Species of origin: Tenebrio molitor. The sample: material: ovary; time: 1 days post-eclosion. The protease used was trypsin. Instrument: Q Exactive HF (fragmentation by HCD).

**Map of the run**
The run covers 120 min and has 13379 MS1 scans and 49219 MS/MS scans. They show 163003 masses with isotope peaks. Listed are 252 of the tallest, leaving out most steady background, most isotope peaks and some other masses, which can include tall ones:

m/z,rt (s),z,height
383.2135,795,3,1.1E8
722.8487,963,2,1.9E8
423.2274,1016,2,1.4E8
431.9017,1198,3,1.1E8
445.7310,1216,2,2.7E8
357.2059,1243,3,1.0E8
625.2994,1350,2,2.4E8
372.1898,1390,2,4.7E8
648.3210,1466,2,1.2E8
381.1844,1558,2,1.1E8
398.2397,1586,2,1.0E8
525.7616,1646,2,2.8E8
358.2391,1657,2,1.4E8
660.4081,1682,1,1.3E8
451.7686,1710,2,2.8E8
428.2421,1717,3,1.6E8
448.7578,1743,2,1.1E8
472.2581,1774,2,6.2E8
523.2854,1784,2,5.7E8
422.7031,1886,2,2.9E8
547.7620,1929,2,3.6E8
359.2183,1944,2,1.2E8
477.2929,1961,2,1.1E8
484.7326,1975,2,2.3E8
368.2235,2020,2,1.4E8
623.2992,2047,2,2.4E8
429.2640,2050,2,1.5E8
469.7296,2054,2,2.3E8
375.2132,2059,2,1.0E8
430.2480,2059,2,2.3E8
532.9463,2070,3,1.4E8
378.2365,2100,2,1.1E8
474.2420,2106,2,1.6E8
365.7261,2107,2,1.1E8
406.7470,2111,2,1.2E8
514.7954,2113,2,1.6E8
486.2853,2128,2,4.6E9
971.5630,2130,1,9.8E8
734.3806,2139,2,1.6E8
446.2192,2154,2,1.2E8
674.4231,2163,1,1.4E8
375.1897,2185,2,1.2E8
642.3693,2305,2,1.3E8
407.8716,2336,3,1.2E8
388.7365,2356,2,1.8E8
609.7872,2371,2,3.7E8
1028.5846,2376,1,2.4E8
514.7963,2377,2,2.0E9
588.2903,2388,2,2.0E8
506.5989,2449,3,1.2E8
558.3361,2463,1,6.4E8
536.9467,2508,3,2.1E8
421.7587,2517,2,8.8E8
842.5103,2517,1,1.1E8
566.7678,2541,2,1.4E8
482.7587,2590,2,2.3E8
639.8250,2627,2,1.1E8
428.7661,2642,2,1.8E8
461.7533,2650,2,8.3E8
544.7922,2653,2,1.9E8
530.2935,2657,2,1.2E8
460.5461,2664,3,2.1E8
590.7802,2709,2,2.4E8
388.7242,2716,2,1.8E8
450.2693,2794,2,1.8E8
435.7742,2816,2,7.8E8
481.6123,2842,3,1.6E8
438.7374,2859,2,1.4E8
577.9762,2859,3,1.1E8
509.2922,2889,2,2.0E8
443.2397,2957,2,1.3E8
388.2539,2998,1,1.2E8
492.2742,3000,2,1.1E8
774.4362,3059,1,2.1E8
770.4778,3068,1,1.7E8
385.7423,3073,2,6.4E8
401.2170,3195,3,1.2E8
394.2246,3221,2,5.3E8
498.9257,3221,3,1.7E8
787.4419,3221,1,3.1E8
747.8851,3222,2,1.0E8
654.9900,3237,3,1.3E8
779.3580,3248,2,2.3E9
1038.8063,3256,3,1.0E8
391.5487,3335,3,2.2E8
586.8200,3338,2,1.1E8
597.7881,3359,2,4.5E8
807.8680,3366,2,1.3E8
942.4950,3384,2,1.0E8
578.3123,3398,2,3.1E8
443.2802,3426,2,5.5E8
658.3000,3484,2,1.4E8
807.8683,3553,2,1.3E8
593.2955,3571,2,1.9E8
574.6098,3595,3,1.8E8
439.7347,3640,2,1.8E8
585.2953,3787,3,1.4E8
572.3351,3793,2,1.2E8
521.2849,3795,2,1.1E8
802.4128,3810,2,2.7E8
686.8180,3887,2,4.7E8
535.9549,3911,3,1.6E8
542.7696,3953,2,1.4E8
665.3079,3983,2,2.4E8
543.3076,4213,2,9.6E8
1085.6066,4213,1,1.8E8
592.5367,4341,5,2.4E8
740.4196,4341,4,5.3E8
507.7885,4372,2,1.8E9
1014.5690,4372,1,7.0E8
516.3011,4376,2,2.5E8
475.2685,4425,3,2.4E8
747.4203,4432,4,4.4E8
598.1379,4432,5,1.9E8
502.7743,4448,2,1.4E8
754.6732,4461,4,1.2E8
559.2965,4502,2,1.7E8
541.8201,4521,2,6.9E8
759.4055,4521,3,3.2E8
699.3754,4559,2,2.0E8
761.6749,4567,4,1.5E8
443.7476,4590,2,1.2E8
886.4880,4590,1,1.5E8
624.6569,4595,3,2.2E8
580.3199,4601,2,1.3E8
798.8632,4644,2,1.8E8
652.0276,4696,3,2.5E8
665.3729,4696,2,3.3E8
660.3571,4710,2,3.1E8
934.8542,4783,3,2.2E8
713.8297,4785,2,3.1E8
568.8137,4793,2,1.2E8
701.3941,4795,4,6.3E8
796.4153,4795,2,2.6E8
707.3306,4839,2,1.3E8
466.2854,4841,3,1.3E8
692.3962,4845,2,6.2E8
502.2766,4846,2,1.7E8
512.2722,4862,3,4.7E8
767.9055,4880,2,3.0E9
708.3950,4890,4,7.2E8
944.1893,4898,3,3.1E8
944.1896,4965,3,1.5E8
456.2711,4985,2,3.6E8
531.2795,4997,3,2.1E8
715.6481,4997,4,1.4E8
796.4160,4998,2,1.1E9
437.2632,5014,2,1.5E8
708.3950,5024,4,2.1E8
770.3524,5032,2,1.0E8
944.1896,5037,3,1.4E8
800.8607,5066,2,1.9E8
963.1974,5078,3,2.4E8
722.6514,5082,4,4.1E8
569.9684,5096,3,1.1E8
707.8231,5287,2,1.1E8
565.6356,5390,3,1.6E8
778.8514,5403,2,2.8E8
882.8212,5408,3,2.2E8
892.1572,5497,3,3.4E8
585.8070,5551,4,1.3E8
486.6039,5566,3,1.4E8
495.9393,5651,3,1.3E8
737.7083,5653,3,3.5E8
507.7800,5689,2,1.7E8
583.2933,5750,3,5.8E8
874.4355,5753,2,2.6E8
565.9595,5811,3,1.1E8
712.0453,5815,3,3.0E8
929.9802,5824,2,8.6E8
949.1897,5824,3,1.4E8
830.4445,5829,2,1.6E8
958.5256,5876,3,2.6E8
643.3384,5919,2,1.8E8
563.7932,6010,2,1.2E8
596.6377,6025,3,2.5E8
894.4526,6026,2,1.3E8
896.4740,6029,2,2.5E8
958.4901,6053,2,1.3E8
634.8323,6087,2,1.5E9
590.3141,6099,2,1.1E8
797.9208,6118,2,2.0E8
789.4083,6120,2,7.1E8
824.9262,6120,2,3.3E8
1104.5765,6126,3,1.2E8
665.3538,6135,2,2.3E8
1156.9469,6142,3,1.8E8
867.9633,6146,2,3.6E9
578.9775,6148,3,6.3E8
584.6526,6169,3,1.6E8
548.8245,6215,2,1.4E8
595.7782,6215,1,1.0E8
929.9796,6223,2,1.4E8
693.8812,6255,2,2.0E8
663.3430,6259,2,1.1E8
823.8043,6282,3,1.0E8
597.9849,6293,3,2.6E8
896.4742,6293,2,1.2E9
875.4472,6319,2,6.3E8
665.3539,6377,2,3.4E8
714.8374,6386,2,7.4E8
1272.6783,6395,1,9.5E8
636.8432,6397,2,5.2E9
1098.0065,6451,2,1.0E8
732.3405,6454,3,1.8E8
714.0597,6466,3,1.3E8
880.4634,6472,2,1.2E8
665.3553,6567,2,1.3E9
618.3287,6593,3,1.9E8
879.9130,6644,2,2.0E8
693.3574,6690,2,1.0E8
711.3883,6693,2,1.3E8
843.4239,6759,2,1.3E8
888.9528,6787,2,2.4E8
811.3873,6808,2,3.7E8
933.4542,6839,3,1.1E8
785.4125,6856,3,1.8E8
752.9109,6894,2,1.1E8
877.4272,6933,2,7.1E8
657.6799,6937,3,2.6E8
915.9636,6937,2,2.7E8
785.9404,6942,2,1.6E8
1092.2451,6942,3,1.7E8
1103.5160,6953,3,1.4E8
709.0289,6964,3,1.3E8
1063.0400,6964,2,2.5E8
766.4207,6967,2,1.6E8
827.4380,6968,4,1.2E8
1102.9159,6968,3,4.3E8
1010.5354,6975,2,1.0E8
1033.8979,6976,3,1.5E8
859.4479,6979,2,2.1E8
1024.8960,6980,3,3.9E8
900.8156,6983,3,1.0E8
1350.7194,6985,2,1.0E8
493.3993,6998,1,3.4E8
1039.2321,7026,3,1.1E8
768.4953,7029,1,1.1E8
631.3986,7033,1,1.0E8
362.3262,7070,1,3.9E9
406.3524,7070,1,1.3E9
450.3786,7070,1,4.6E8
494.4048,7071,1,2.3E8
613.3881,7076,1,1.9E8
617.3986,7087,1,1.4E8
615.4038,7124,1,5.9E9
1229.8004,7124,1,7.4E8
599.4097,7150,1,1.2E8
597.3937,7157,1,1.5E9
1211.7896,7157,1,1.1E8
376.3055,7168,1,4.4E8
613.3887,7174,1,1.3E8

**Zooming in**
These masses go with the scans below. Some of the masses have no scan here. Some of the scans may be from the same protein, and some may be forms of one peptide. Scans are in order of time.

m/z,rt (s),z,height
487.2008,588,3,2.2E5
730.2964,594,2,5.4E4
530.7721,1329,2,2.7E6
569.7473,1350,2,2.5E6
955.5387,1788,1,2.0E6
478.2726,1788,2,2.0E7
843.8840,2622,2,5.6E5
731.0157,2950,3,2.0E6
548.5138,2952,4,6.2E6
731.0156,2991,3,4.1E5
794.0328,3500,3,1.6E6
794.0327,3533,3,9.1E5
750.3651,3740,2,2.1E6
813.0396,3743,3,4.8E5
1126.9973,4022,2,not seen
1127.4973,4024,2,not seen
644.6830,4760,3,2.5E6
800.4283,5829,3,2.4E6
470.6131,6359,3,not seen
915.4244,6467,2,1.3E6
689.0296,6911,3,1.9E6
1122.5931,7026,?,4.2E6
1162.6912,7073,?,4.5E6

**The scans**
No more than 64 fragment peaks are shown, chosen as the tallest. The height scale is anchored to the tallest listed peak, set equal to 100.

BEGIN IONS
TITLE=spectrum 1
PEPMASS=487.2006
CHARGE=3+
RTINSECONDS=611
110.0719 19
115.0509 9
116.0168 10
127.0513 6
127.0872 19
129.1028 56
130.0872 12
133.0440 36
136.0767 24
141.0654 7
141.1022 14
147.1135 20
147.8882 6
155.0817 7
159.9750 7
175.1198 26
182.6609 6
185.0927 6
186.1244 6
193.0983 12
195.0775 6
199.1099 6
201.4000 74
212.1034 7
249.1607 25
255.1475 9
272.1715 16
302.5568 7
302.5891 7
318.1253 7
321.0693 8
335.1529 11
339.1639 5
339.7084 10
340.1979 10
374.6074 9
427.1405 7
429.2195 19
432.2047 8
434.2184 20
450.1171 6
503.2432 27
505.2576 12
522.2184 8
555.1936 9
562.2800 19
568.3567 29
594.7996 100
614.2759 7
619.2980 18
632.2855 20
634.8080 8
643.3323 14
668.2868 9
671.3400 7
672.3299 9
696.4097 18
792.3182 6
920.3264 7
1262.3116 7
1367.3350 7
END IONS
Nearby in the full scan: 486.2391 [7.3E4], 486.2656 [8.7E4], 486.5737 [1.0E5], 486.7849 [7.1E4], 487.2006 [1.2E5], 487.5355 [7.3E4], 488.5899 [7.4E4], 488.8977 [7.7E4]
Likeliest peptide: IC[+57.0215]HEGAC[+57.0215]EAC[+57.0215]PR
Match confidence: 98%
Source protein: tRNA-dihydrouridine(47) synthase [NAD(P)(+)] (GEV33_007190, A0A8J6LCL1)
Ions assigned: 175.1198: y(1) | 272.1715: y(2) | 432.2047: y(3) | 503.2432: y(4) | 632.2855: y(5) | 792.3182: y(6) | 668.2868: b(6) | 255.1475: y(2)-NH3 | 614.2759: y(5)-H2O | 522.2184: b(4)-H2O | 110.0719: Imm-H | 133.0440: Imm-C(cam)

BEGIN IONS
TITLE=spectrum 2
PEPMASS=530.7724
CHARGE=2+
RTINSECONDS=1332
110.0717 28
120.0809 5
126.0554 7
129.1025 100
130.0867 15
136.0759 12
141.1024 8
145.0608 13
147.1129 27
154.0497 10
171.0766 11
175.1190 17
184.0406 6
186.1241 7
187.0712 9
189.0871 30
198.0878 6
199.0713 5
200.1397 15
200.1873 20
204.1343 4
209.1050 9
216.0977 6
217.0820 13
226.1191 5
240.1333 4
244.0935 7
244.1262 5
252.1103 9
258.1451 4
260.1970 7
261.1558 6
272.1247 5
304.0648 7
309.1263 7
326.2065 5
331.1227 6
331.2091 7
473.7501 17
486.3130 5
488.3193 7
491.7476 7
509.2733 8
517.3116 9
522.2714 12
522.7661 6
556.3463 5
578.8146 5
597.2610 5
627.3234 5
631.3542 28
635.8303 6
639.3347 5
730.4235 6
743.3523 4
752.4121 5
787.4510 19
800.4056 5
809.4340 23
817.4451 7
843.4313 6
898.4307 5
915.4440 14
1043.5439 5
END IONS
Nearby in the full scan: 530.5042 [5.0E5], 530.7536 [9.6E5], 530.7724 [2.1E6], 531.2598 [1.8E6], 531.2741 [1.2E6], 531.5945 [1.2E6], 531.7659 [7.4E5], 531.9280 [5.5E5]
Likeliest peptide: SGEGVNSVGVR
Match confidence: 99%
Source protein: DRBM domain-containing protein (GEV33_013822, A0A8J6L7P0)
Ions assigned: 175.1190: y(1) | 331.2091: y(3) | 517.3116: y(5) | 631.3542: y(6) | 730.4235: y(7) | 787.4510: y(8) | 145.0608: b(2) | 331.1227: b(4)

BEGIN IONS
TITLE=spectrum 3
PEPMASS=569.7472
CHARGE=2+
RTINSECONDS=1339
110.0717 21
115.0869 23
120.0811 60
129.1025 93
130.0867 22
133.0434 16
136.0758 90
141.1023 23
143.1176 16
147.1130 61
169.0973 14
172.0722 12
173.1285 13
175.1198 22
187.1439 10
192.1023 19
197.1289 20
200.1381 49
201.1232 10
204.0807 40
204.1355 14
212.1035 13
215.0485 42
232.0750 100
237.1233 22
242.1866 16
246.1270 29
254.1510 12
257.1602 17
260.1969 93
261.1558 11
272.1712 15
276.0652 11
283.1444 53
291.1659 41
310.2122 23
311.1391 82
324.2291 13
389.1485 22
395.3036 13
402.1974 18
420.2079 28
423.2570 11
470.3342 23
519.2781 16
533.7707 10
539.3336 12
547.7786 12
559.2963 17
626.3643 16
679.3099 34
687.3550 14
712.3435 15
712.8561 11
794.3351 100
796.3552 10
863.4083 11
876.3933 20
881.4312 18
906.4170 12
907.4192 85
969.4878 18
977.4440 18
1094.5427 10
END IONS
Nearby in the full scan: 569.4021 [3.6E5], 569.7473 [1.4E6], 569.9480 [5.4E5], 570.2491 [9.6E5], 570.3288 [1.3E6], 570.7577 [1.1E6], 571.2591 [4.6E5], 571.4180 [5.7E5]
Likeliest peptide: AC[+57.0215]IDC[+57.0215]VESGK
Match confidence: 99%
Source protein: tRNA-dihydrouridine(47) synthase [NAD(P)(+)] (GEV33_007190, A0A8J6LCL1)
Ions assigned: 147.1130: y(1) | 204.1355: y(2) | 291.1659: y(3) | 420.2079: y(4) | 519.2781: y(5) | 679.3099: y(6) | 794.3351: y(7) | 907.4192: y(8) | 232.0750: b(2) | 129.1025: y(1)-H2O | 130.0867: y(1)-NH3 | 402.1974: y(4)-H2O | 204.0807: a(2) | 389.1485: int(C[+57.0215]ID) | 133.0434: Imm-C(cam)

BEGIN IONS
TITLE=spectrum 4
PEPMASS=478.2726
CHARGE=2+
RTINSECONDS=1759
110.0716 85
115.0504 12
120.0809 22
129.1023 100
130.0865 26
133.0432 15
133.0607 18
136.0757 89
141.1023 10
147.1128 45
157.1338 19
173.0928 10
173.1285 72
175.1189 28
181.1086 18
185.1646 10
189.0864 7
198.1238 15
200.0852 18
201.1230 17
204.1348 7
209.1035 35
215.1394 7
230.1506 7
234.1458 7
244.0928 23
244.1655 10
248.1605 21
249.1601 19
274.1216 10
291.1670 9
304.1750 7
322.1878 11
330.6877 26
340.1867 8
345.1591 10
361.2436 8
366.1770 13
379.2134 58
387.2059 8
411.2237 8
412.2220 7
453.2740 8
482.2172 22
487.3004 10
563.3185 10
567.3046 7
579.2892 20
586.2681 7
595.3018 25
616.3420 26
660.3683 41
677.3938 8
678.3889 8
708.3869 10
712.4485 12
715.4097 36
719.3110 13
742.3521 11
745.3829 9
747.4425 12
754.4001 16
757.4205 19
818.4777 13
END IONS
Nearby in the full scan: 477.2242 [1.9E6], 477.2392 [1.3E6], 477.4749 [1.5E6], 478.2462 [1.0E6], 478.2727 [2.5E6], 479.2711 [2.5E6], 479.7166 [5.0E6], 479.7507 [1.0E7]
Likeliest peptide: HALC[+57.0215]ILTK
Match confidence: 99%
Source protein: Uncharacterized protein (GEV33_006800, A0A8J6LCY0)
Ions assigned: 147.1128: y(1) | 248.1605: y(2) | 361.2436: y(3) | 747.4425: y(6) | 818.4777: y(7) | 209.1035: b(2) | 322.1878: b(3) | 482.2172: b(4) | 595.3018: b(5) | 708.3869: b(6) | 129.1023: y(1)-H2O | 130.0865: y(1)-NH3 | 230.1506: y(2)-H2O | 304.1750: b(3)-H2O | 181.1086: a(2) | 567.3046: a(5) | 345.1591: int(ALC[+57.0215]) | 387.2059: int(LC[+57.0215]I) | 110.0716: Imm-H | 133.0432: Imm-C(cam)

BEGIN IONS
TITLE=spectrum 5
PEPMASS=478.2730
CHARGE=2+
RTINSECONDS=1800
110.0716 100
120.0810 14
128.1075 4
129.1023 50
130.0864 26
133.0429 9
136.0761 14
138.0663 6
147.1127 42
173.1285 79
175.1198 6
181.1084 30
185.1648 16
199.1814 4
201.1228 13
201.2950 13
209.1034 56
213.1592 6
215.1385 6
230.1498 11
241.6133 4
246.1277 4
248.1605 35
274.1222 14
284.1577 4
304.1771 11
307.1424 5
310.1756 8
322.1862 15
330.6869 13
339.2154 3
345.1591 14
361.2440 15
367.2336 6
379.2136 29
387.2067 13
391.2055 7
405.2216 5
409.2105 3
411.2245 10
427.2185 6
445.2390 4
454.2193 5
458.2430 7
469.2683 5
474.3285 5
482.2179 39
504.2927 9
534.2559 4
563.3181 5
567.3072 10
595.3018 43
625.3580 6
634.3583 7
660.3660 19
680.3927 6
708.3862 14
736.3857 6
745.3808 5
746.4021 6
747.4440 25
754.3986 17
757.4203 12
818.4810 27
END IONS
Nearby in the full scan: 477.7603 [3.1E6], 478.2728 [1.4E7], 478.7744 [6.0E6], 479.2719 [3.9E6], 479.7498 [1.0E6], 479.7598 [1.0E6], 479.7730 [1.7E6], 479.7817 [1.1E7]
The same precursor as scan 4. Shared peaks include scan 4's b(4), b(5), b(6), y(1), y(2), y(3), y(6) and y(7).
Likeliest peptide: HALC[+57.0215]ILTK
Match confidence: 99%
Source protein: Uncharacterized protein (GEV33_006800, A0A8J6LCY0)
Ions assigned: 147.1127: y(1) | 248.1605: y(2) | 361.2440: y(3) | 474.3285: y(4) | 634.3583: y(5) | 747.4440: y(6) | 818.4810: y(7) | 209.1034: b(2) | 322.1862: b(3) | 482.2179: b(4) | 241.6133: b(4)++ | 595.3018: b(5) | 708.3862: b(6) | 405.2216: b(7)++ | 129.1023: y(1)-H2O | 130.0864: y(1)-NH3 | 230.1498: y(2)-H2O | 304.1771: b(3)-H2O | 181.1084: a(2) | 454.2193: a(4) | 567.3072: a(5) | 680.3927: a(6) | 469.2683: precursor-H2O++ | 215.1385: int(LT) | 246.1277: int(LC[+57.0215]-CO) | 274.1222: int(LC[+57.0215]) | 345.1591: int(ALC[+57.0215]) | 387.2067: int(LC[+57.0215]I) | 458.2430: int(ALC[+57.0215]I) | 110.0716: Imm-H | 133.0429: Imm-C(cam)

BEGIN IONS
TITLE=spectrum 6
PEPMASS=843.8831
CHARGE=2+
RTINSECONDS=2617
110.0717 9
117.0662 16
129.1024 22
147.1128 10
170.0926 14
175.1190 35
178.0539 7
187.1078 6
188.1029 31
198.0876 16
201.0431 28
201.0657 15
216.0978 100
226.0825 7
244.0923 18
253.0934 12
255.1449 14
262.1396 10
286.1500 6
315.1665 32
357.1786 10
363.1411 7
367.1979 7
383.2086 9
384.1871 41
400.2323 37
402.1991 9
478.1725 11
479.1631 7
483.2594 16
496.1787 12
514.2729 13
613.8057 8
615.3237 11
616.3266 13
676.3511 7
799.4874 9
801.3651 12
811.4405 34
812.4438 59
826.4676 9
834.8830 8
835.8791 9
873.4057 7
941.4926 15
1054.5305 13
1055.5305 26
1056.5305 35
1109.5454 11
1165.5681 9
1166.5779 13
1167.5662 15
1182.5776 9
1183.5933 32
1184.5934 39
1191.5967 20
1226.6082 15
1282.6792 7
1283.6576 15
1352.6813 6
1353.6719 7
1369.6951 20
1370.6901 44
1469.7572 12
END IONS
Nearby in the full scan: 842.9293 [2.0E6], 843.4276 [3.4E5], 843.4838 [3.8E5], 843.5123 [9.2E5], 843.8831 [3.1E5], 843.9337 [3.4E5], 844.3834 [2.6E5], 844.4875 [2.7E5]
Likeliest peptide: ENHDPEDVDKFVDK
Match confidence: 90%
Source protein: Uncharacterized protein (GEV33_006800, A0A8J6LCY0)
Ions assigned: 147.1128: y(1) | 262.1396: y(2) | 1191.5967: y(10) | 244.0923: b(2) | 496.1787: b(4) | 129.1024: y(1)-H2O | 226.0825: b(2)-H2O | 363.1411: b(3)-H2O | 478.1725: b(4)-H2O | 216.0978: a(2) | 834.8830: precursor-H2O++ | 110.0717: Imm-H

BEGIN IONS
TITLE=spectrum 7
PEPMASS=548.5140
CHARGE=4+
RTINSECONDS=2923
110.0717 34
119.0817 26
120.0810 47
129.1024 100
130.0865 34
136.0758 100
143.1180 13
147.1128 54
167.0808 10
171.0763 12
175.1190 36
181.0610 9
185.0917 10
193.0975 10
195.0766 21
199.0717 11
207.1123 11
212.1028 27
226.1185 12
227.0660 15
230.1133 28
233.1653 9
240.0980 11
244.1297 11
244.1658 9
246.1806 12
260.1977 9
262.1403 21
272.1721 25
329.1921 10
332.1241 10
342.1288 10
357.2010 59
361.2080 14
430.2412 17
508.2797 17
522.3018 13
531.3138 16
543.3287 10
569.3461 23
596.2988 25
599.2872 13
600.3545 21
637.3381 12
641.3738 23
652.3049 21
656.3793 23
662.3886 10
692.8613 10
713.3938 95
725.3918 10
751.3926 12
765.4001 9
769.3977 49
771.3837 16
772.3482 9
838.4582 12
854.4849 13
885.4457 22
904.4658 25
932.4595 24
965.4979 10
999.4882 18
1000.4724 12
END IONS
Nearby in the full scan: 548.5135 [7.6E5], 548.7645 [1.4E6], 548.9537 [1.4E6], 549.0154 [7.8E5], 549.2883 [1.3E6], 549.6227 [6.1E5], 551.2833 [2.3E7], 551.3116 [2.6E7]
Likeliest peptide: TQFKENHDPEDVDKFVDK
Match confidence: 90%
Source protein: Uncharacterized protein (GEV33_006800, A0A8J6LCY0)
Ions assigned: 147.1128: y(1) | 262.1403: y(2) | 361.2080: y(3) | 508.2797: y(4) | 751.3926: y(6) | 965.4979: y(8) | 596.2988: y(10)++ | 230.1133: b(2) | 129.1024: y(1)-H2O | 130.0865: y(1)-NH3 | 244.1297: y(2)-H2O | 212.1028: b(2)-H2O | 342.1288: int(DPE) | 110.0717: Imm-H | 120.0810: Imm-F

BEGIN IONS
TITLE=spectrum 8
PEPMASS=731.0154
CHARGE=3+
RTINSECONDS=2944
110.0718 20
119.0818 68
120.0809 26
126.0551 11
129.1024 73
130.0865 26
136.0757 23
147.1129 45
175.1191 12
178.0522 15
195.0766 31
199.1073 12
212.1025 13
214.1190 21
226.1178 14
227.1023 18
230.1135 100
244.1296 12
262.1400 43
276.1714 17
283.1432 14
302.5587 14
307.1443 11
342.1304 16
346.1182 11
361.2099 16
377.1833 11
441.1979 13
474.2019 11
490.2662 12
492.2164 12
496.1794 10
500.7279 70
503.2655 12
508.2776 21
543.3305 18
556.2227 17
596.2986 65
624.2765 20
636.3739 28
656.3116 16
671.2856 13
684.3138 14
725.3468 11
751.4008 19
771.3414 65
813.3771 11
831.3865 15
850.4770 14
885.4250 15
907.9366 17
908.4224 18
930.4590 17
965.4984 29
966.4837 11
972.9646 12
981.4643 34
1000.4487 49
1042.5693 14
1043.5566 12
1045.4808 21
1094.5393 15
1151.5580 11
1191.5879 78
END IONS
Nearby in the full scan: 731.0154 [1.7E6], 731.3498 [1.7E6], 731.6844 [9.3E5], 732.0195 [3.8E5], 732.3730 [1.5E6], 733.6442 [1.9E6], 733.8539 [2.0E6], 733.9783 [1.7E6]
Same neutral mass as scan 7, in a different charge state and at about the same time. The peaks in common include that scan's b(2), y(1), y(2), y(3), y(4), y(6), y(8) and y(10)++.
Likeliest peptide: TQFKENHDPEDVDKFVDK
Match confidence: 99%
Source protein: Uncharacterized protein (GEV33_006800, A0A8J6LCY0)
Ions assigned: 147.1129: y(1) | 262.1400: y(2) | 361.2099: y(3) | 508.2776: y(4) | 636.3739: y(5) | 751.4008: y(6) | 850.4770: y(7) | 965.4984: y(8) | 1094.5393: y(9) | 1191.5879: y(10) | 596.2986: y(10)++ | 907.9366: y(15)++ | 981.4643: y(16)++ | 230.1135: b(2) | 377.1833: b(3) | 885.4250: b(7) | 1000.4487: b(8) | 500.7279: b(8)++ | 671.2856: b(11)++ | 129.1024: y(1)-H2O | 130.0865: y(1)-NH3 | 244.1296: y(2)-H2O | 490.2662: y(4)-H2O | 972.9646: y(16)-NH3++ | 212.1025: b(2)-H2O | 492.2164: b(8)-NH3++ | 725.3468: precursor-NH3+++ | 199.1073: int(PE-CO) | 227.1023: int(PE) | 276.1714: int(FK) | 342.1304: int(DPE) | 441.1979: int(PEDV) | 496.1794: int(ENHD) | 556.2227: int(PEDVD) | 110.0718: Imm-H | 120.0809: Imm-F

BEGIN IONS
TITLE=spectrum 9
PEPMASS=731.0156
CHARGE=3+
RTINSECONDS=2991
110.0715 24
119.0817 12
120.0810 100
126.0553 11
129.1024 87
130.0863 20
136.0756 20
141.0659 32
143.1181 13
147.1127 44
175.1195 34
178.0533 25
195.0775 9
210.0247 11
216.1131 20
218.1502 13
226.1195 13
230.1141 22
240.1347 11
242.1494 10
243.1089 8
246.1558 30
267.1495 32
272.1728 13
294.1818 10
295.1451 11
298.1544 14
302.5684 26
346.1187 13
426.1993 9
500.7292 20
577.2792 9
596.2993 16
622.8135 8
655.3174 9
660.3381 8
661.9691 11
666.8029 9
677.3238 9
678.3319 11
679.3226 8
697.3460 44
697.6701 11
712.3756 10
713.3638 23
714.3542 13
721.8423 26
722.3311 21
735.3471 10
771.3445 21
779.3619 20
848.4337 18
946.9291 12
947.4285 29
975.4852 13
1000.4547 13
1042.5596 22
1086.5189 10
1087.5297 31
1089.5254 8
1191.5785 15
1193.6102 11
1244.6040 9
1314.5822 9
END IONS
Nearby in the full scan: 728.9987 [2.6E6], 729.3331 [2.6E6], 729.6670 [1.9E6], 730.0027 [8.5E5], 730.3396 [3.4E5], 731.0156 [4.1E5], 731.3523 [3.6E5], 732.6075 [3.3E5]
Same precursor as scan 8. Recurring here: scan 8's b(2), b(8), b(8)++, y(1), y(10) and y(10)++.
Likeliest peptide: TQFKENHDPEDVDKFVDK
Match confidence: 90%
Source protein: Uncharacterized protein (GEV33_006800, A0A8J6LCY0)
Ions assigned: 147.1127: y(1) | 1191.5785: y(10) | 596.2993: y(10)++ | 779.3619: y(13)++ | 230.1141: b(2) | 1000.4547: b(8) | 500.7292: b(8)++ | 129.1024: y(1)-H2O | 130.0863: y(1)-NH3 | 110.0715: Imm-H | 120.0810: Imm-F

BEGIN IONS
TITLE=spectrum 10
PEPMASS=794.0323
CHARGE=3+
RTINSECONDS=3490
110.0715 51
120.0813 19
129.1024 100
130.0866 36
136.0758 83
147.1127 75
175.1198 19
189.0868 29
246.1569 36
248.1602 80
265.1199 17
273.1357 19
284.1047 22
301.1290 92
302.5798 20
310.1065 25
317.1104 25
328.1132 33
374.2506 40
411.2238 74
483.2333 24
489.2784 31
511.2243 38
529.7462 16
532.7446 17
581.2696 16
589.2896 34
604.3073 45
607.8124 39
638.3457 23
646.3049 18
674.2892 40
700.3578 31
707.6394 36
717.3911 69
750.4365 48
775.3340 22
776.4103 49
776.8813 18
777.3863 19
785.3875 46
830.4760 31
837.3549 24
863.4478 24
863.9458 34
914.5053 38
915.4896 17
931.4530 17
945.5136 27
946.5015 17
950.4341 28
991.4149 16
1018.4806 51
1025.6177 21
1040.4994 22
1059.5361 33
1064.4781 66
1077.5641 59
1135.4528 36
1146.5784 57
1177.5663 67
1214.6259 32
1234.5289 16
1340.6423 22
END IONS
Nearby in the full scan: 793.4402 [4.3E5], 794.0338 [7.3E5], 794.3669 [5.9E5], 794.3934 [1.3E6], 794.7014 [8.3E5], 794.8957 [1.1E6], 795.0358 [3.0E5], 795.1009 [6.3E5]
Likeliest peptide: YHSVC[+57.0215]QSESGVSNDILDDARK
Match confidence: 99%
Source protein: Uncharacterized protein (GEV33_006800, A0A8J6LCY0)
Ions assigned: 147.1127: y(1) | 374.2506: y(3) | 489.2784: y(4) | 604.3073: y(5) | 717.3911: y(6) | 830.4760: y(7) | 945.5136: y(8) | 1059.5361: y(9) | 1146.5784: y(10) | 1040.4994: y(19)++ | 301.1290: b(2) | 775.3340: b(6) | 1135.4528: b(10) | 1234.5289: b(11) | 129.1024: y(1)-H2O | 130.0866: y(1)-NH3 | 700.3578: y(6)-NH3 | 273.1357: a(2) | 317.1104: int(SND) | 110.0715: Imm-H | 136.0758: Imm-Y
Probably co-isolated: STGQHYYLNIYTK, 2+, precursor 794.40. Ions: 189.0868: b(2) | 248.1602: y(2) | 411.2238: y(3) | 511.2243: b(5) | 674.2892: b(6) | 837.3549: b(7) | 914.5053: y(7) | 950.4341: b(8) | 1064.4781: b(9) | 1077.5641: y(8) | 1177.5663: b(10) | 1214.6259: y(9)

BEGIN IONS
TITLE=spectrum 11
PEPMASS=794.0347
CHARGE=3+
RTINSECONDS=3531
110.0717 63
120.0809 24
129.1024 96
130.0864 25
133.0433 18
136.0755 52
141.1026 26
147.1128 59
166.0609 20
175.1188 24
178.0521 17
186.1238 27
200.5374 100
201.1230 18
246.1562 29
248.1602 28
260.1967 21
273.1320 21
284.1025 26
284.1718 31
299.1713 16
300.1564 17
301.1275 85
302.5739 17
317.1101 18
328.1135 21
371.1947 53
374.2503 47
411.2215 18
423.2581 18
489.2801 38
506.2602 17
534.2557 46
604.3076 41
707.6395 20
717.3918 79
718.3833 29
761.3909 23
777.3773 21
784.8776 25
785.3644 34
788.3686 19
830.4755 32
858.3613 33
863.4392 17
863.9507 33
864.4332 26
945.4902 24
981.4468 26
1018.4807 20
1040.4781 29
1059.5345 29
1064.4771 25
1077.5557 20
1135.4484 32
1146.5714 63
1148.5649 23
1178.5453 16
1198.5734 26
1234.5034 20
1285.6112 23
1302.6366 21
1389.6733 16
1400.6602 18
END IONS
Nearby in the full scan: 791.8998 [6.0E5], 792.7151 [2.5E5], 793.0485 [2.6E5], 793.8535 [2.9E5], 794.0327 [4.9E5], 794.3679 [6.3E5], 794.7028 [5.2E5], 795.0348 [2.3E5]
Same precursor as scan 10. The peaks in common include scan 10's y(3), y(4), y(5), y(6), y(7), y(9), y(10) and y(19)++.
Likeliest peptide: YHSVC[+57.0215]QSESGVSNDILDDARK
Match confidence: 99%
Source protein: Uncharacterized protein (GEV33_006800, A0A8J6LCY0)
Ions assigned: 147.1128: y(1) | 374.2503: y(3) | 489.2801: y(4) | 604.3076: y(5) | 717.3918: y(6) | 830.4755: y(7) | 945.4902: y(8) | 1059.5345: y(9) | 1146.5714: y(10) | 1389.6733: y(13) | 1040.4781: y(19)++ | 301.1275: b(2) | 1135.4484: b(10) | 1234.5034: b(11) | 129.1024: y(1)-H2O | 130.0864: y(1)-NH3 | 273.1320: a(2) | 788.3686: precursor-NH3+++ | 317.1101: int(SND) | 110.0717: Imm-H | 133.0433: Imm-C(cam) | 136.0755: Imm-Y

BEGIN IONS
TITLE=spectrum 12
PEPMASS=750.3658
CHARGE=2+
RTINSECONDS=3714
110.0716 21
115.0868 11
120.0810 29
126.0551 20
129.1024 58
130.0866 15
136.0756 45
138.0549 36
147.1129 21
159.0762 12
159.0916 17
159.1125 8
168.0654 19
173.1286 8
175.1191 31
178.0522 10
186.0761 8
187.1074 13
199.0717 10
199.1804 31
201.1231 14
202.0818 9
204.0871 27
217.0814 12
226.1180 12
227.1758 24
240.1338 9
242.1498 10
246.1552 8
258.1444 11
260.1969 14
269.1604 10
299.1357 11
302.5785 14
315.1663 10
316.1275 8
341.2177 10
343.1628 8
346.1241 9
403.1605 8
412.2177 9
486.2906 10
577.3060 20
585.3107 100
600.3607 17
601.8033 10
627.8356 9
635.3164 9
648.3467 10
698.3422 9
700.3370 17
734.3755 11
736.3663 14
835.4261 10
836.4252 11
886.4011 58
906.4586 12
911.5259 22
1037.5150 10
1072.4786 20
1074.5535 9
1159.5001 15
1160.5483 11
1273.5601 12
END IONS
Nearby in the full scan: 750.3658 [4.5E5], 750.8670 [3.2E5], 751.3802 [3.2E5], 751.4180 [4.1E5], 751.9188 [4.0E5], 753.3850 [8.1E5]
Likeliest peptide: LLNSWGEDPNQAR
Match confidence: 99%
Source protein: DRBM domain-containing protein (GEV33_013822, A0A8J6L7P0)
Ions assigned: 175.1191: y(1) | 246.1552: y(2) | 585.3107: y(5) | 700.3370: y(6) | 886.4011: y(8) | 1072.4786: y(9) | 1273.5601: y(11) | 227.1758: b(2) | 341.2177: b(3) | 199.1804: a(2) | 315.1663: int(LNS) | 159.0916: Imm-W

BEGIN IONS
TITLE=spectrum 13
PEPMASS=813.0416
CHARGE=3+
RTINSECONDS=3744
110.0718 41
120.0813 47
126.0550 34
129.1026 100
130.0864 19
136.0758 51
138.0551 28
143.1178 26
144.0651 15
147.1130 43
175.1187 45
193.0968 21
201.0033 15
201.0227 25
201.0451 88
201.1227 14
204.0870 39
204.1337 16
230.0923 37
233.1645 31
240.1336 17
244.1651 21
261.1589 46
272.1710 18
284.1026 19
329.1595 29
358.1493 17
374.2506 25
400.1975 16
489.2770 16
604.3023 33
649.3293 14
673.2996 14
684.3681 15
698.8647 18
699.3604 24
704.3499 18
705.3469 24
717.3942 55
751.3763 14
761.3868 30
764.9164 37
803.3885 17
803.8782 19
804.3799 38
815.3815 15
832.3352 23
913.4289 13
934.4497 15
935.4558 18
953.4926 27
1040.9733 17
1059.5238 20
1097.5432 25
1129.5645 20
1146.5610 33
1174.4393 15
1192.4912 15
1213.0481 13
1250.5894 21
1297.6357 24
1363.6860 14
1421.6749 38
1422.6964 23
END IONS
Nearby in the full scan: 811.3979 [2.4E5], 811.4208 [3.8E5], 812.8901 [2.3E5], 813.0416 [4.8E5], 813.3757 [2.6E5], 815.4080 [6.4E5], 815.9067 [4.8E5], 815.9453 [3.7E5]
Against scan 11, the neutral mass is about 57.02 Da heavier. Shared peaks include scan 11's y(1), y(3), y(4), y(5), y(6), y(9) and y(10). Shifted by that mass: that scan's b(2) to 358.1493, b(10) to 1192.4912.
Likeliest peptide: [+57.0215]-YHSVC[+57.0215]QSESGVSNDILDDARK
Match confidence: 50%
Not ruled out: YH[+57.0215]SVC[+57.0215]QSESGVSNDILDDARK (prob. 20%)
Same sequence; the site is what is uncertain.
Source protein: Uncharacterized protein (GEV33_006800, A0A8J6LCY0), if the peptide is right
Ions assigned (best match): 147.1130: y(1) | 374.2506: y(3) | 489.2770: y(4) | 604.3023: y(5) | 717.3942: y(6) | 1059.5238: y(9) | 1146.5610: y(10) | 803.3885: y(15)++ | 358.1493: b(2) | 832.3352: b(6) | 1192.4912: b(10) | 129.1026: y(1)-H2O | 130.0864: y(1)-NH3 | 1129.5645: y(10)-NH3 | 1174.4393: b(10)-H2O | 193.0968: a(1) | 110.0718: Imm-H | 136.0758: Imm-Y

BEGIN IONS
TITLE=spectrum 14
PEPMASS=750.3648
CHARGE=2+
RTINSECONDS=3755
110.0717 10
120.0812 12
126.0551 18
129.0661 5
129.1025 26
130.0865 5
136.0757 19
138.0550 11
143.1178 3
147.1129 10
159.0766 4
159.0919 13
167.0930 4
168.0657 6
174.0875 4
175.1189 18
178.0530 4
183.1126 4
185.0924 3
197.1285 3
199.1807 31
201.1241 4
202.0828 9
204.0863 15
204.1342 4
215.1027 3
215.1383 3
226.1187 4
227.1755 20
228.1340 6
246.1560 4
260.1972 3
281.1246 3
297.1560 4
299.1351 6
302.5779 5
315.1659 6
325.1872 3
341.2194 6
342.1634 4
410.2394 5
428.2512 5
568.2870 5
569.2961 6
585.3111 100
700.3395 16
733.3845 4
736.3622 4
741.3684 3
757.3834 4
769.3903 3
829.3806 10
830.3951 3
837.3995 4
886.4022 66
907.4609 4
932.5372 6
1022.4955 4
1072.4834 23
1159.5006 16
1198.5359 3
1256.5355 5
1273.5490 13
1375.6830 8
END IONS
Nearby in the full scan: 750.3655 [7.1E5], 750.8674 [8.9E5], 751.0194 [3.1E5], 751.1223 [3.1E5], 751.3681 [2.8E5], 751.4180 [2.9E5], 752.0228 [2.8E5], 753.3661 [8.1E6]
The same precursor as scan 12. Shared peaks include scan 12's b(3), y(1), y(2), y(5), y(6), y(8), y(9) and y(11).
Likeliest peptide: LLNSWGEDPNQAR
Match confidence: 99%
Source protein: DRBM domain-containing protein (GEV33_013822, A0A8J6L7P0)
Ions assigned: 175.1189: y(1) | 246.1560: y(2) | 585.3111: y(5) | 700.3395: y(6) | 829.3806: y(7) | 886.4022: y(8) | 1072.4834: y(9) | 1273.5490: y(11) | 227.1755: b(2) | 341.2194: b(3) | 428.2512: b(4) | 568.2870: y(5)-NH3 | 342.1634: y(6)-NH3++ | 1256.5355: y(11)-NH3 | 410.2394: b(4)-H2O | 199.1807: a(2) | 174.0875: int(NS-CO) | 202.0828: int(NS) | 228.1340: int(LN) | 297.1560: int(LNS-H2O) | 315.1659: int(LNS) | 159.0919: Imm-W

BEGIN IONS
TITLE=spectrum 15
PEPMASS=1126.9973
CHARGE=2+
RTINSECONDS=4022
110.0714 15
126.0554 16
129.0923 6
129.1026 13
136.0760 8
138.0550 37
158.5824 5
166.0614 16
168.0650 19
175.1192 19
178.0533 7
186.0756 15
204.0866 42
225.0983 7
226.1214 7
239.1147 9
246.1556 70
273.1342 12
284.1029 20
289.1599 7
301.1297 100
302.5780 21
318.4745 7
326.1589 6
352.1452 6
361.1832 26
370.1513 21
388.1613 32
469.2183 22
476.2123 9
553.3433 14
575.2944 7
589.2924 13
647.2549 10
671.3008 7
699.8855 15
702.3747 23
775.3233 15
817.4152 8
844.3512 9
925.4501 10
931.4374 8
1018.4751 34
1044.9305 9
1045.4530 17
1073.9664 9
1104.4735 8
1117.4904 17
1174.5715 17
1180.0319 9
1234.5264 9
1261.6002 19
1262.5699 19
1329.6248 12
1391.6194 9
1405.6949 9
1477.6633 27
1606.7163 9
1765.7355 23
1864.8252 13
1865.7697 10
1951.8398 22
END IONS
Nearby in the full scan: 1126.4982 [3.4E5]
Likeliest peptide: YHSVC[+57.0215]QSESGVSNDILDDAR at M+1
Match confidence: 99%
Source protein: Uncharacterized protein (GEV33_006800, A0A8J6LCY0)
Ions assigned: 175.1192: y(1) | 246.1556: y(2) | 361.1832: y(3) | 476.2123: y(4) | 589.2924: y(5) | 702.3747: y(6) | 817.4152: y(7) | 931.4374: y(8) | 1018.4751: y(9) | 1174.5715: y(11) | 1261.6002: y(12) | 1477.6633: y(14) | 1765.7355: y(16) | 1864.8252: y(17) | 1951.8398: y(18) | 301.1297: b(2) | 388.1613: b(3) | 647.2549: b(5) | 775.3233: b(6) | 1234.5264: b(11) | 370.1513: b(3)-H2O | 469.2183: b(4)-H2O | 844.3512: b(7)-H2O | 273.1342: a(2) | 1117.4904: precursor-H2O++ | 225.0983: int(HS) | 110.0714: Imm-H | 136.0760: Imm-Y

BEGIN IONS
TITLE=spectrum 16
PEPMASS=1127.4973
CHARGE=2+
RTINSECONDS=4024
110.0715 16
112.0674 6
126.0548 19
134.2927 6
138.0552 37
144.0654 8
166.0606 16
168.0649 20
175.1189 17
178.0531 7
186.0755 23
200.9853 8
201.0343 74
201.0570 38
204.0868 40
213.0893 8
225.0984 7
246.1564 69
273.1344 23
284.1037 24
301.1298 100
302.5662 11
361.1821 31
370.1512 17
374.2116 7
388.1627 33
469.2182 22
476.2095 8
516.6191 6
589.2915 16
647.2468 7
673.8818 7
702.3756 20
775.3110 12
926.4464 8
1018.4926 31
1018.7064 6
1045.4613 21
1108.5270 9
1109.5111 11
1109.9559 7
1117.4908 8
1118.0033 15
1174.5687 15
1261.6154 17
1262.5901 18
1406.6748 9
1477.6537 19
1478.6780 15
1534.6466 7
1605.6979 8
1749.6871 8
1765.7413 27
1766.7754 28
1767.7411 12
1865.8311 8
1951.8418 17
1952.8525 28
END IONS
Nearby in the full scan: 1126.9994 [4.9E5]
Likeliest peptide: YHSVC[+57.0215]QSESGVSNDILDDAR at M+2
Match confidence: 60%
Not ruled out: YHSVC[+57.0215]Q[+0.9840]SESGVSNDILDDAR at M+1 (prob. 35%)
The 1 Da shift has two readings: isotope or deamidation.
Source protein: Uncharacterized protein (GEV33_006800, A0A8J6LCY0)
Ions assigned (best match): 175.1189: y(1) | 246.1564: y(2) | 361.1821: y(3) | 476.2095: y(4) | 589.2915: y(5) | 702.3756: y(6) | 1018.4926: y(9) | 1174.5687: y(11) | 1261.6154: y(12) | 1477.6537: y(14) | 1765.7413: y(16) | 1951.8418: y(18) | 301.1298: b(2) | 388.1627: b(3) | 775.3110: b(6) | 370.1512: b(3)-H2O | 469.2182: b(4)-H2O | 273.1344: a(2) | 1117.4908: precursor-H2O++ | 1118.0033: precursor-NH3++ | 225.0984: int(HS) | 110.0715: Imm-H | 1952.8525: y(18) isotope

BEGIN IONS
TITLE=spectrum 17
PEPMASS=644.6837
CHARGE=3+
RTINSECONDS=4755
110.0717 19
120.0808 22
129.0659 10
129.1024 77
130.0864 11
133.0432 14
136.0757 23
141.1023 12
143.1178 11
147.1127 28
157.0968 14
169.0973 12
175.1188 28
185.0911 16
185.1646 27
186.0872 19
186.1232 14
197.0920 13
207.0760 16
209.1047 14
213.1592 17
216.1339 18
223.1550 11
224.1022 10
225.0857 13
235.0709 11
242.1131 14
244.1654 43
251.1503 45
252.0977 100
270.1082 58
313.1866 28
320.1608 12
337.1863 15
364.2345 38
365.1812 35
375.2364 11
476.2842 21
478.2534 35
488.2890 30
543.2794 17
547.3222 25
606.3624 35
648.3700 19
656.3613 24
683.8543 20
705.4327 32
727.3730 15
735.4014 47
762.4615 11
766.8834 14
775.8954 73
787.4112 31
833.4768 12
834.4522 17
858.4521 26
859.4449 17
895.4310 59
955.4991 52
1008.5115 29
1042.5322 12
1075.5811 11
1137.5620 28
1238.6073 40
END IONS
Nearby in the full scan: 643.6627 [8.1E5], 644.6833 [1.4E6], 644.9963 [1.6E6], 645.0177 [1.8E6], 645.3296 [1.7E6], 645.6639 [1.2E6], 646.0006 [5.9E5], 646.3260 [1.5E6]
Likeliest peptide: LHIIEVGQSPAGNQPFPK
Match confidence: 99%
Source protein: Clathrin heavy chain linker core motif domain-containing protein (GEV33_000616, A0A8J6HNW6)
Ions assigned: 147.1127: y(1) | 244.1654: y(2) | 488.2890: y(4) | 787.4112: y(7) | 858.4521: y(8) | 955.4991: y(9) | 478.2534: y(9)++ | 1042.5322: y(10) | 251.1503: b(2) | 364.2345: b(3) | 606.3624: b(5) | 705.4327: b(6) | 129.1024: y(1)-H2O | 130.0864: y(1)-NH3 | 775.8954: y(15)-H2O++ | 223.1550: a(2) | 110.0717: Imm-H | 120.0808: Imm-F

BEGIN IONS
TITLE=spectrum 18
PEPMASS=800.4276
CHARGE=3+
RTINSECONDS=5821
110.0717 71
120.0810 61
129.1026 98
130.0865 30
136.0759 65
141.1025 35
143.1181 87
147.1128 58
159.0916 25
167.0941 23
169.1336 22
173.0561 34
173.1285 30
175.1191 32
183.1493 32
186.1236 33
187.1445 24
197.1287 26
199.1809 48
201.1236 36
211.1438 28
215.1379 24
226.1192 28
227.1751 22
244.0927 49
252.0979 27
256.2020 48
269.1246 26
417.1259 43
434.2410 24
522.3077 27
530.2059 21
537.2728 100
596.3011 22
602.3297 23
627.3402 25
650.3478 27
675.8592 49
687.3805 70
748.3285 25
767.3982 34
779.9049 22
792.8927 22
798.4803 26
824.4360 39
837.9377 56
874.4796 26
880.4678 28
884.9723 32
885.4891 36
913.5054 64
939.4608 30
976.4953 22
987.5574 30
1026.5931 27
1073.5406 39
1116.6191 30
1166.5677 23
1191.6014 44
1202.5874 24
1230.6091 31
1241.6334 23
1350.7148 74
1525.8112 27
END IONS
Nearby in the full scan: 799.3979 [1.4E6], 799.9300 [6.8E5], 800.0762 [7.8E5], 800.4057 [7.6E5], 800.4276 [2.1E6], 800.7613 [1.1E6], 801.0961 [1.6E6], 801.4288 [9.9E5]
Likeliest peptide: ISSETIFVTAPHETTGGIIGVNR
Match confidence: 85%
Source protein: Clathrin heavy chain linker core motif domain-containing protein (GEV33_000616, A0A8J6HNW6)
Ions assigned: 175.1191: y(1) | 987.5574: y(10) | 627.3402: y(12)++ | 1350.7148: y(13) | 675.8592: y(13)++ | 884.9723: y(17)++ | 201.1236: b(2) | 173.1285: a(2) | 110.0717: Imm-H | 120.0810: Imm-F

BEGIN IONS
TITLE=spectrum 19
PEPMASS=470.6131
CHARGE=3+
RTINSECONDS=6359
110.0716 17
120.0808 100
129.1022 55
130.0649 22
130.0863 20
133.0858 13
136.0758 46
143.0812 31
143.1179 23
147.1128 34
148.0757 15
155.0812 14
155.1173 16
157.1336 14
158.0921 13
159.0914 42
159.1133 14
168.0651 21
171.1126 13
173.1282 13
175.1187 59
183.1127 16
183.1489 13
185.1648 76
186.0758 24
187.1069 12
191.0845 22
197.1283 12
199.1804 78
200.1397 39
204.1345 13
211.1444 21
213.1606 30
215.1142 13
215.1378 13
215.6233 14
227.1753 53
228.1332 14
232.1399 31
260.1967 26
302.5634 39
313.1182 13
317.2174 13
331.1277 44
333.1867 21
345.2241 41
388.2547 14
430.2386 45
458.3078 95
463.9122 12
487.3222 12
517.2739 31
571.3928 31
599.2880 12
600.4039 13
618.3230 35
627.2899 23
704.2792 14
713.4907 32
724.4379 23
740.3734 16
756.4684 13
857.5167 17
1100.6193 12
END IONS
Likeliest peptide: LVPGWTNAIIIGR
Match confidence: 99%
Source protein: tRNA-dihydrouridine(47) synthase [NAD(P)(+)] (GEV33_007190, A0A8J6LCL1)
Ions assigned: 175.1187: y(1) | 232.1399: y(2) | 345.2241: y(3) | 458.3078: y(4) | 571.3928: y(5) | 756.4684: y(7) | 857.5167: y(8) | 1100.6193: y(10) | 213.1606: b(2) | 158.0921: y(1)-NH3 | 215.1142: y(2)-NH3 | 185.1648: a(2) | 627.2899: int(PGWTNA) | 159.0914: Imm-W

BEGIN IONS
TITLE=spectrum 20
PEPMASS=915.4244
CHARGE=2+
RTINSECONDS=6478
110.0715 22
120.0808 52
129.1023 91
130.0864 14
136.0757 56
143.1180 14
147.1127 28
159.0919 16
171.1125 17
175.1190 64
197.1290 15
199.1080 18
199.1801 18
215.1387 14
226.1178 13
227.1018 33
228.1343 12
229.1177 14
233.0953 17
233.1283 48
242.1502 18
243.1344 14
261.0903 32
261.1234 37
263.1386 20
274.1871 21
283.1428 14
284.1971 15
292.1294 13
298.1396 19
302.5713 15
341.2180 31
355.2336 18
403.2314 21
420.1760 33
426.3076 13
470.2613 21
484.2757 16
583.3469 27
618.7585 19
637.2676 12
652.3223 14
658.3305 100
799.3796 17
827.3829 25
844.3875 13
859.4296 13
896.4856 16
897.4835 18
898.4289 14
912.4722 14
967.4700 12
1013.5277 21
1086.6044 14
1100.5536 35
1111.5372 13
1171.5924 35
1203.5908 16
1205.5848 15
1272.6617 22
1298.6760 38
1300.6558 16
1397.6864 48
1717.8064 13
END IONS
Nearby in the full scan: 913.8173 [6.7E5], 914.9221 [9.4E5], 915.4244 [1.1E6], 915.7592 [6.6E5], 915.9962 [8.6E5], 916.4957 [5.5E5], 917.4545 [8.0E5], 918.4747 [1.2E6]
Likeliest peptide: MEGNPEASTLFC[+57.0215]FAVR at M+1
Match confidence: 99%
Source protein: Clathrin heavy chain linker core motif domain-containing protein (GEV33_000616, A0A8J6HNW6)
Ions assigned: 175.1190: y(1) | 274.1871: y(2) | 652.3223: y(5) | 912.4722: y(7) | 1013.5277: y(8) | 1100.5536: y(9) | 1171.5924: y(10) | 1397.6864: y(12) | 261.0903: b(2) | 233.0953: a(2) | 298.1396: int(PEA) | 120.0808: Imm-F

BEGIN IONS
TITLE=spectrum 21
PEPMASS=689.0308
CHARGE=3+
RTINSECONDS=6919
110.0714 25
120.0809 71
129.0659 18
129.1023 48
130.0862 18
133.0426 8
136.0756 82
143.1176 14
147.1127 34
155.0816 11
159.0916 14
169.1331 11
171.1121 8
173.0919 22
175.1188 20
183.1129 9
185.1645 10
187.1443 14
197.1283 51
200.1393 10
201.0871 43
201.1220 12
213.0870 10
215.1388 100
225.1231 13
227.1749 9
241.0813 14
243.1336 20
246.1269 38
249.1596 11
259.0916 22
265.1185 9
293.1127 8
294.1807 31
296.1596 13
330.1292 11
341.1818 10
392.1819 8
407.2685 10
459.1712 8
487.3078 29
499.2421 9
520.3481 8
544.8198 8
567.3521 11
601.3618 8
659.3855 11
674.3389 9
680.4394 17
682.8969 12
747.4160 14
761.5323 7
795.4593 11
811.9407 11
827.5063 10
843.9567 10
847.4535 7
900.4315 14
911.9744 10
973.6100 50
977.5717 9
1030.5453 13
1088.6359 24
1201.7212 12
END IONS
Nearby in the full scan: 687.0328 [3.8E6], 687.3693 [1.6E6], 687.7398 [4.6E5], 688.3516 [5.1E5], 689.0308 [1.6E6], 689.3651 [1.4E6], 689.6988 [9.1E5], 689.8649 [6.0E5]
Likeliest peptide: EIAEEEYLDPDKLLLFK
Match confidence: 99%
Source protein: Uncharacterized protein (GEV33_004959, A0A8J6HNR1)
Ions assigned: 147.1127: y(1) | 294.1807: y(2) | 407.2685: y(3) | 520.3481: y(4) | 761.5323: y(6) | 973.6100: y(8) | 487.3078: y(8)++ | 1088.6359: y(9) | 544.8198: y(9)++ | 1201.7212: y(10) | 601.3618: y(10)++ | 682.8969: y(11)++ | 747.4160: y(12)++ | 811.9407: y(13)++ | 911.9744: y(15)++ | 243.1336: b(2) | 129.1023: y(1)-H2O | 130.0862: y(1)-NH3 | 225.1231: b(2)-H2O | 296.1596: b(3)-H2O | 215.1388: a(2) | 173.0919: int(AE-CO) | 201.0871: int(AE) | 213.0870: int(DP) | 227.1749: int(LL) | 241.0813: int(EE-H2O) | 259.0916: int(EE) | 265.1185: int(EY-CO) | 293.1127: int(EY) | 330.1292: int(AEE) | 341.1818: int(PDK) | 392.1819: int(YLD) | 459.1712: int(AEEE) | 567.3521: int(PDKLL) | 120.0809: Imm-F | 136.0756: Imm-Y

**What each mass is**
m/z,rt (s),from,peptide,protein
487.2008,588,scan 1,IC[+57.0215]HEGAC[+57.0215]EAC[+57.0215]PR,tRNA-dihydrouridine(47) synthase [NAD(P)(+)] (A0A8J6LCL1)
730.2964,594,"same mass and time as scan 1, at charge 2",IC[+57.0215]HEGAC[+57.0215]EAC[+57.0215]PR,tRNA-dihydrouridine(47) synthase [NAD(P)(+)] (A0A8J6LCL1)
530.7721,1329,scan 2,SGEGVNSVGVR,DRBM domain-containing protein (A0A8J6L7P0)
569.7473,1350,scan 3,AC[+57.0215]IDC[+57.0215]VESGK,tRNA-dihydrouridine(47) synthase [NAD(P)(+)] (A0A8J6LCL1)
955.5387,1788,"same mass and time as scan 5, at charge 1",HALC[+57.0215]ILTK,Uncharacterized protein (A0A8J6LCY0)
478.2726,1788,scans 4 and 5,HALC[+57.0215]ILTK,Uncharacterized protein (A0A8J6LCY0)
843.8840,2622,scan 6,ENHDPEDVDKFVDK,Uncharacterized protein (A0A8J6LCY0)
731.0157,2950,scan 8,TQFKENHDPEDVDKFVDK,Uncharacterized protein (A0A8J6LCY0)
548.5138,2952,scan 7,TQFKENHDPEDVDKFVDK,Uncharacterized protein (A0A8J6LCY0)
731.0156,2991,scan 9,TQFKENHDPEDVDKFVDK,Uncharacterized protein (A0A8J6LCY0)
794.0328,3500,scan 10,YHSVC[+57.0215]QSESGVSNDILDDARK,Uncharacterized protein (A0A8J6LCY0)
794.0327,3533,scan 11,YHSVC[+57.0215]QSESGVSNDILDDARK,Uncharacterized protein (A0A8J6LCY0)
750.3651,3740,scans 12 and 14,LLNSWGEDPNQAR,DRBM domain-containing protein (A0A8J6L7P0)
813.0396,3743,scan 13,[+57.0215]-YHSVC[+57.0215]QSESGVSNDILDDARK (uncertain),"Uncharacterized protein (A0A8J6LCY0), if the peptide is right"
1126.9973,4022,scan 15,YHSVC[+57.0215]QSESGVSNDILDDAR at M+1,Uncharacterized protein (A0A8J6LCY0)
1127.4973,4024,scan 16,YHSVC[+57.0215]QSESGVSNDILDDAR at M+2 (uncertain),Uncharacterized protein (A0A8J6LCY0)
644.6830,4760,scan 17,LHIIEVGQSPAGNQPFPK,Clathrin heavy chain linker core motif domain-containing protein (A0A8J6HNW6)
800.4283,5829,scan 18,ISSETIFVTAPHETTGGIIGVNR,Clathrin heavy chain linker core motif domain-containing protein (A0A8J6HNW6)
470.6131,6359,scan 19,LVPGWTNAIIIGR,tRNA-dihydrouridine(47) synthase [NAD(P)(+)] (A0A8J6LCL1)
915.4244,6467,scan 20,MEGNPEASTLFC[+57.0215]FAVR at M+1,Clathrin heavy chain linker core motif domain-containing protein (A0A8J6HNW6)
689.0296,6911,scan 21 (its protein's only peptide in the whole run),EIAEEEYLDPDKLLLFK,Uncharacterized protein (A0A8J6HNR1) (rests on one peptide)
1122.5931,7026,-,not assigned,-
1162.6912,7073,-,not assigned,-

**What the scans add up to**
- Scans 1, 3 and 19: 3 peptides of tRNA-dihydrouridine(47) synthase [NAD(P)(+)] (GEV33_007190, A0A8J6LCL1). These scans cover residues 108-120, 348-357 and 1208-1219 of its 3519 residues.
- Scans 2, 12 and 14: 2 peptides of DRBM domain-containing protein (GEV33_013822, A0A8J6L7P0). These scans cover residues 8-18 and 258-270 of its 376 residues.
- Scans 4, 5, 6, 7, 8, 9, 10, 11, 15 and 16: 5 peptides of Uncharacterized protein (GEV33_006800, A0A8J6LCY0). These scans cover residues 28-48, 60-67 and 84-101 of its 126 residues. Scan 13 may belong here too.
- Scans 17, 18 and 20: 3 peptides of Clathrin heavy chain linker core motif domain-containing protein (GEV33_000616, A0A8J6HNW6). These scans cover residues 70-85, 92-109 and 162-184 of its 293 residues.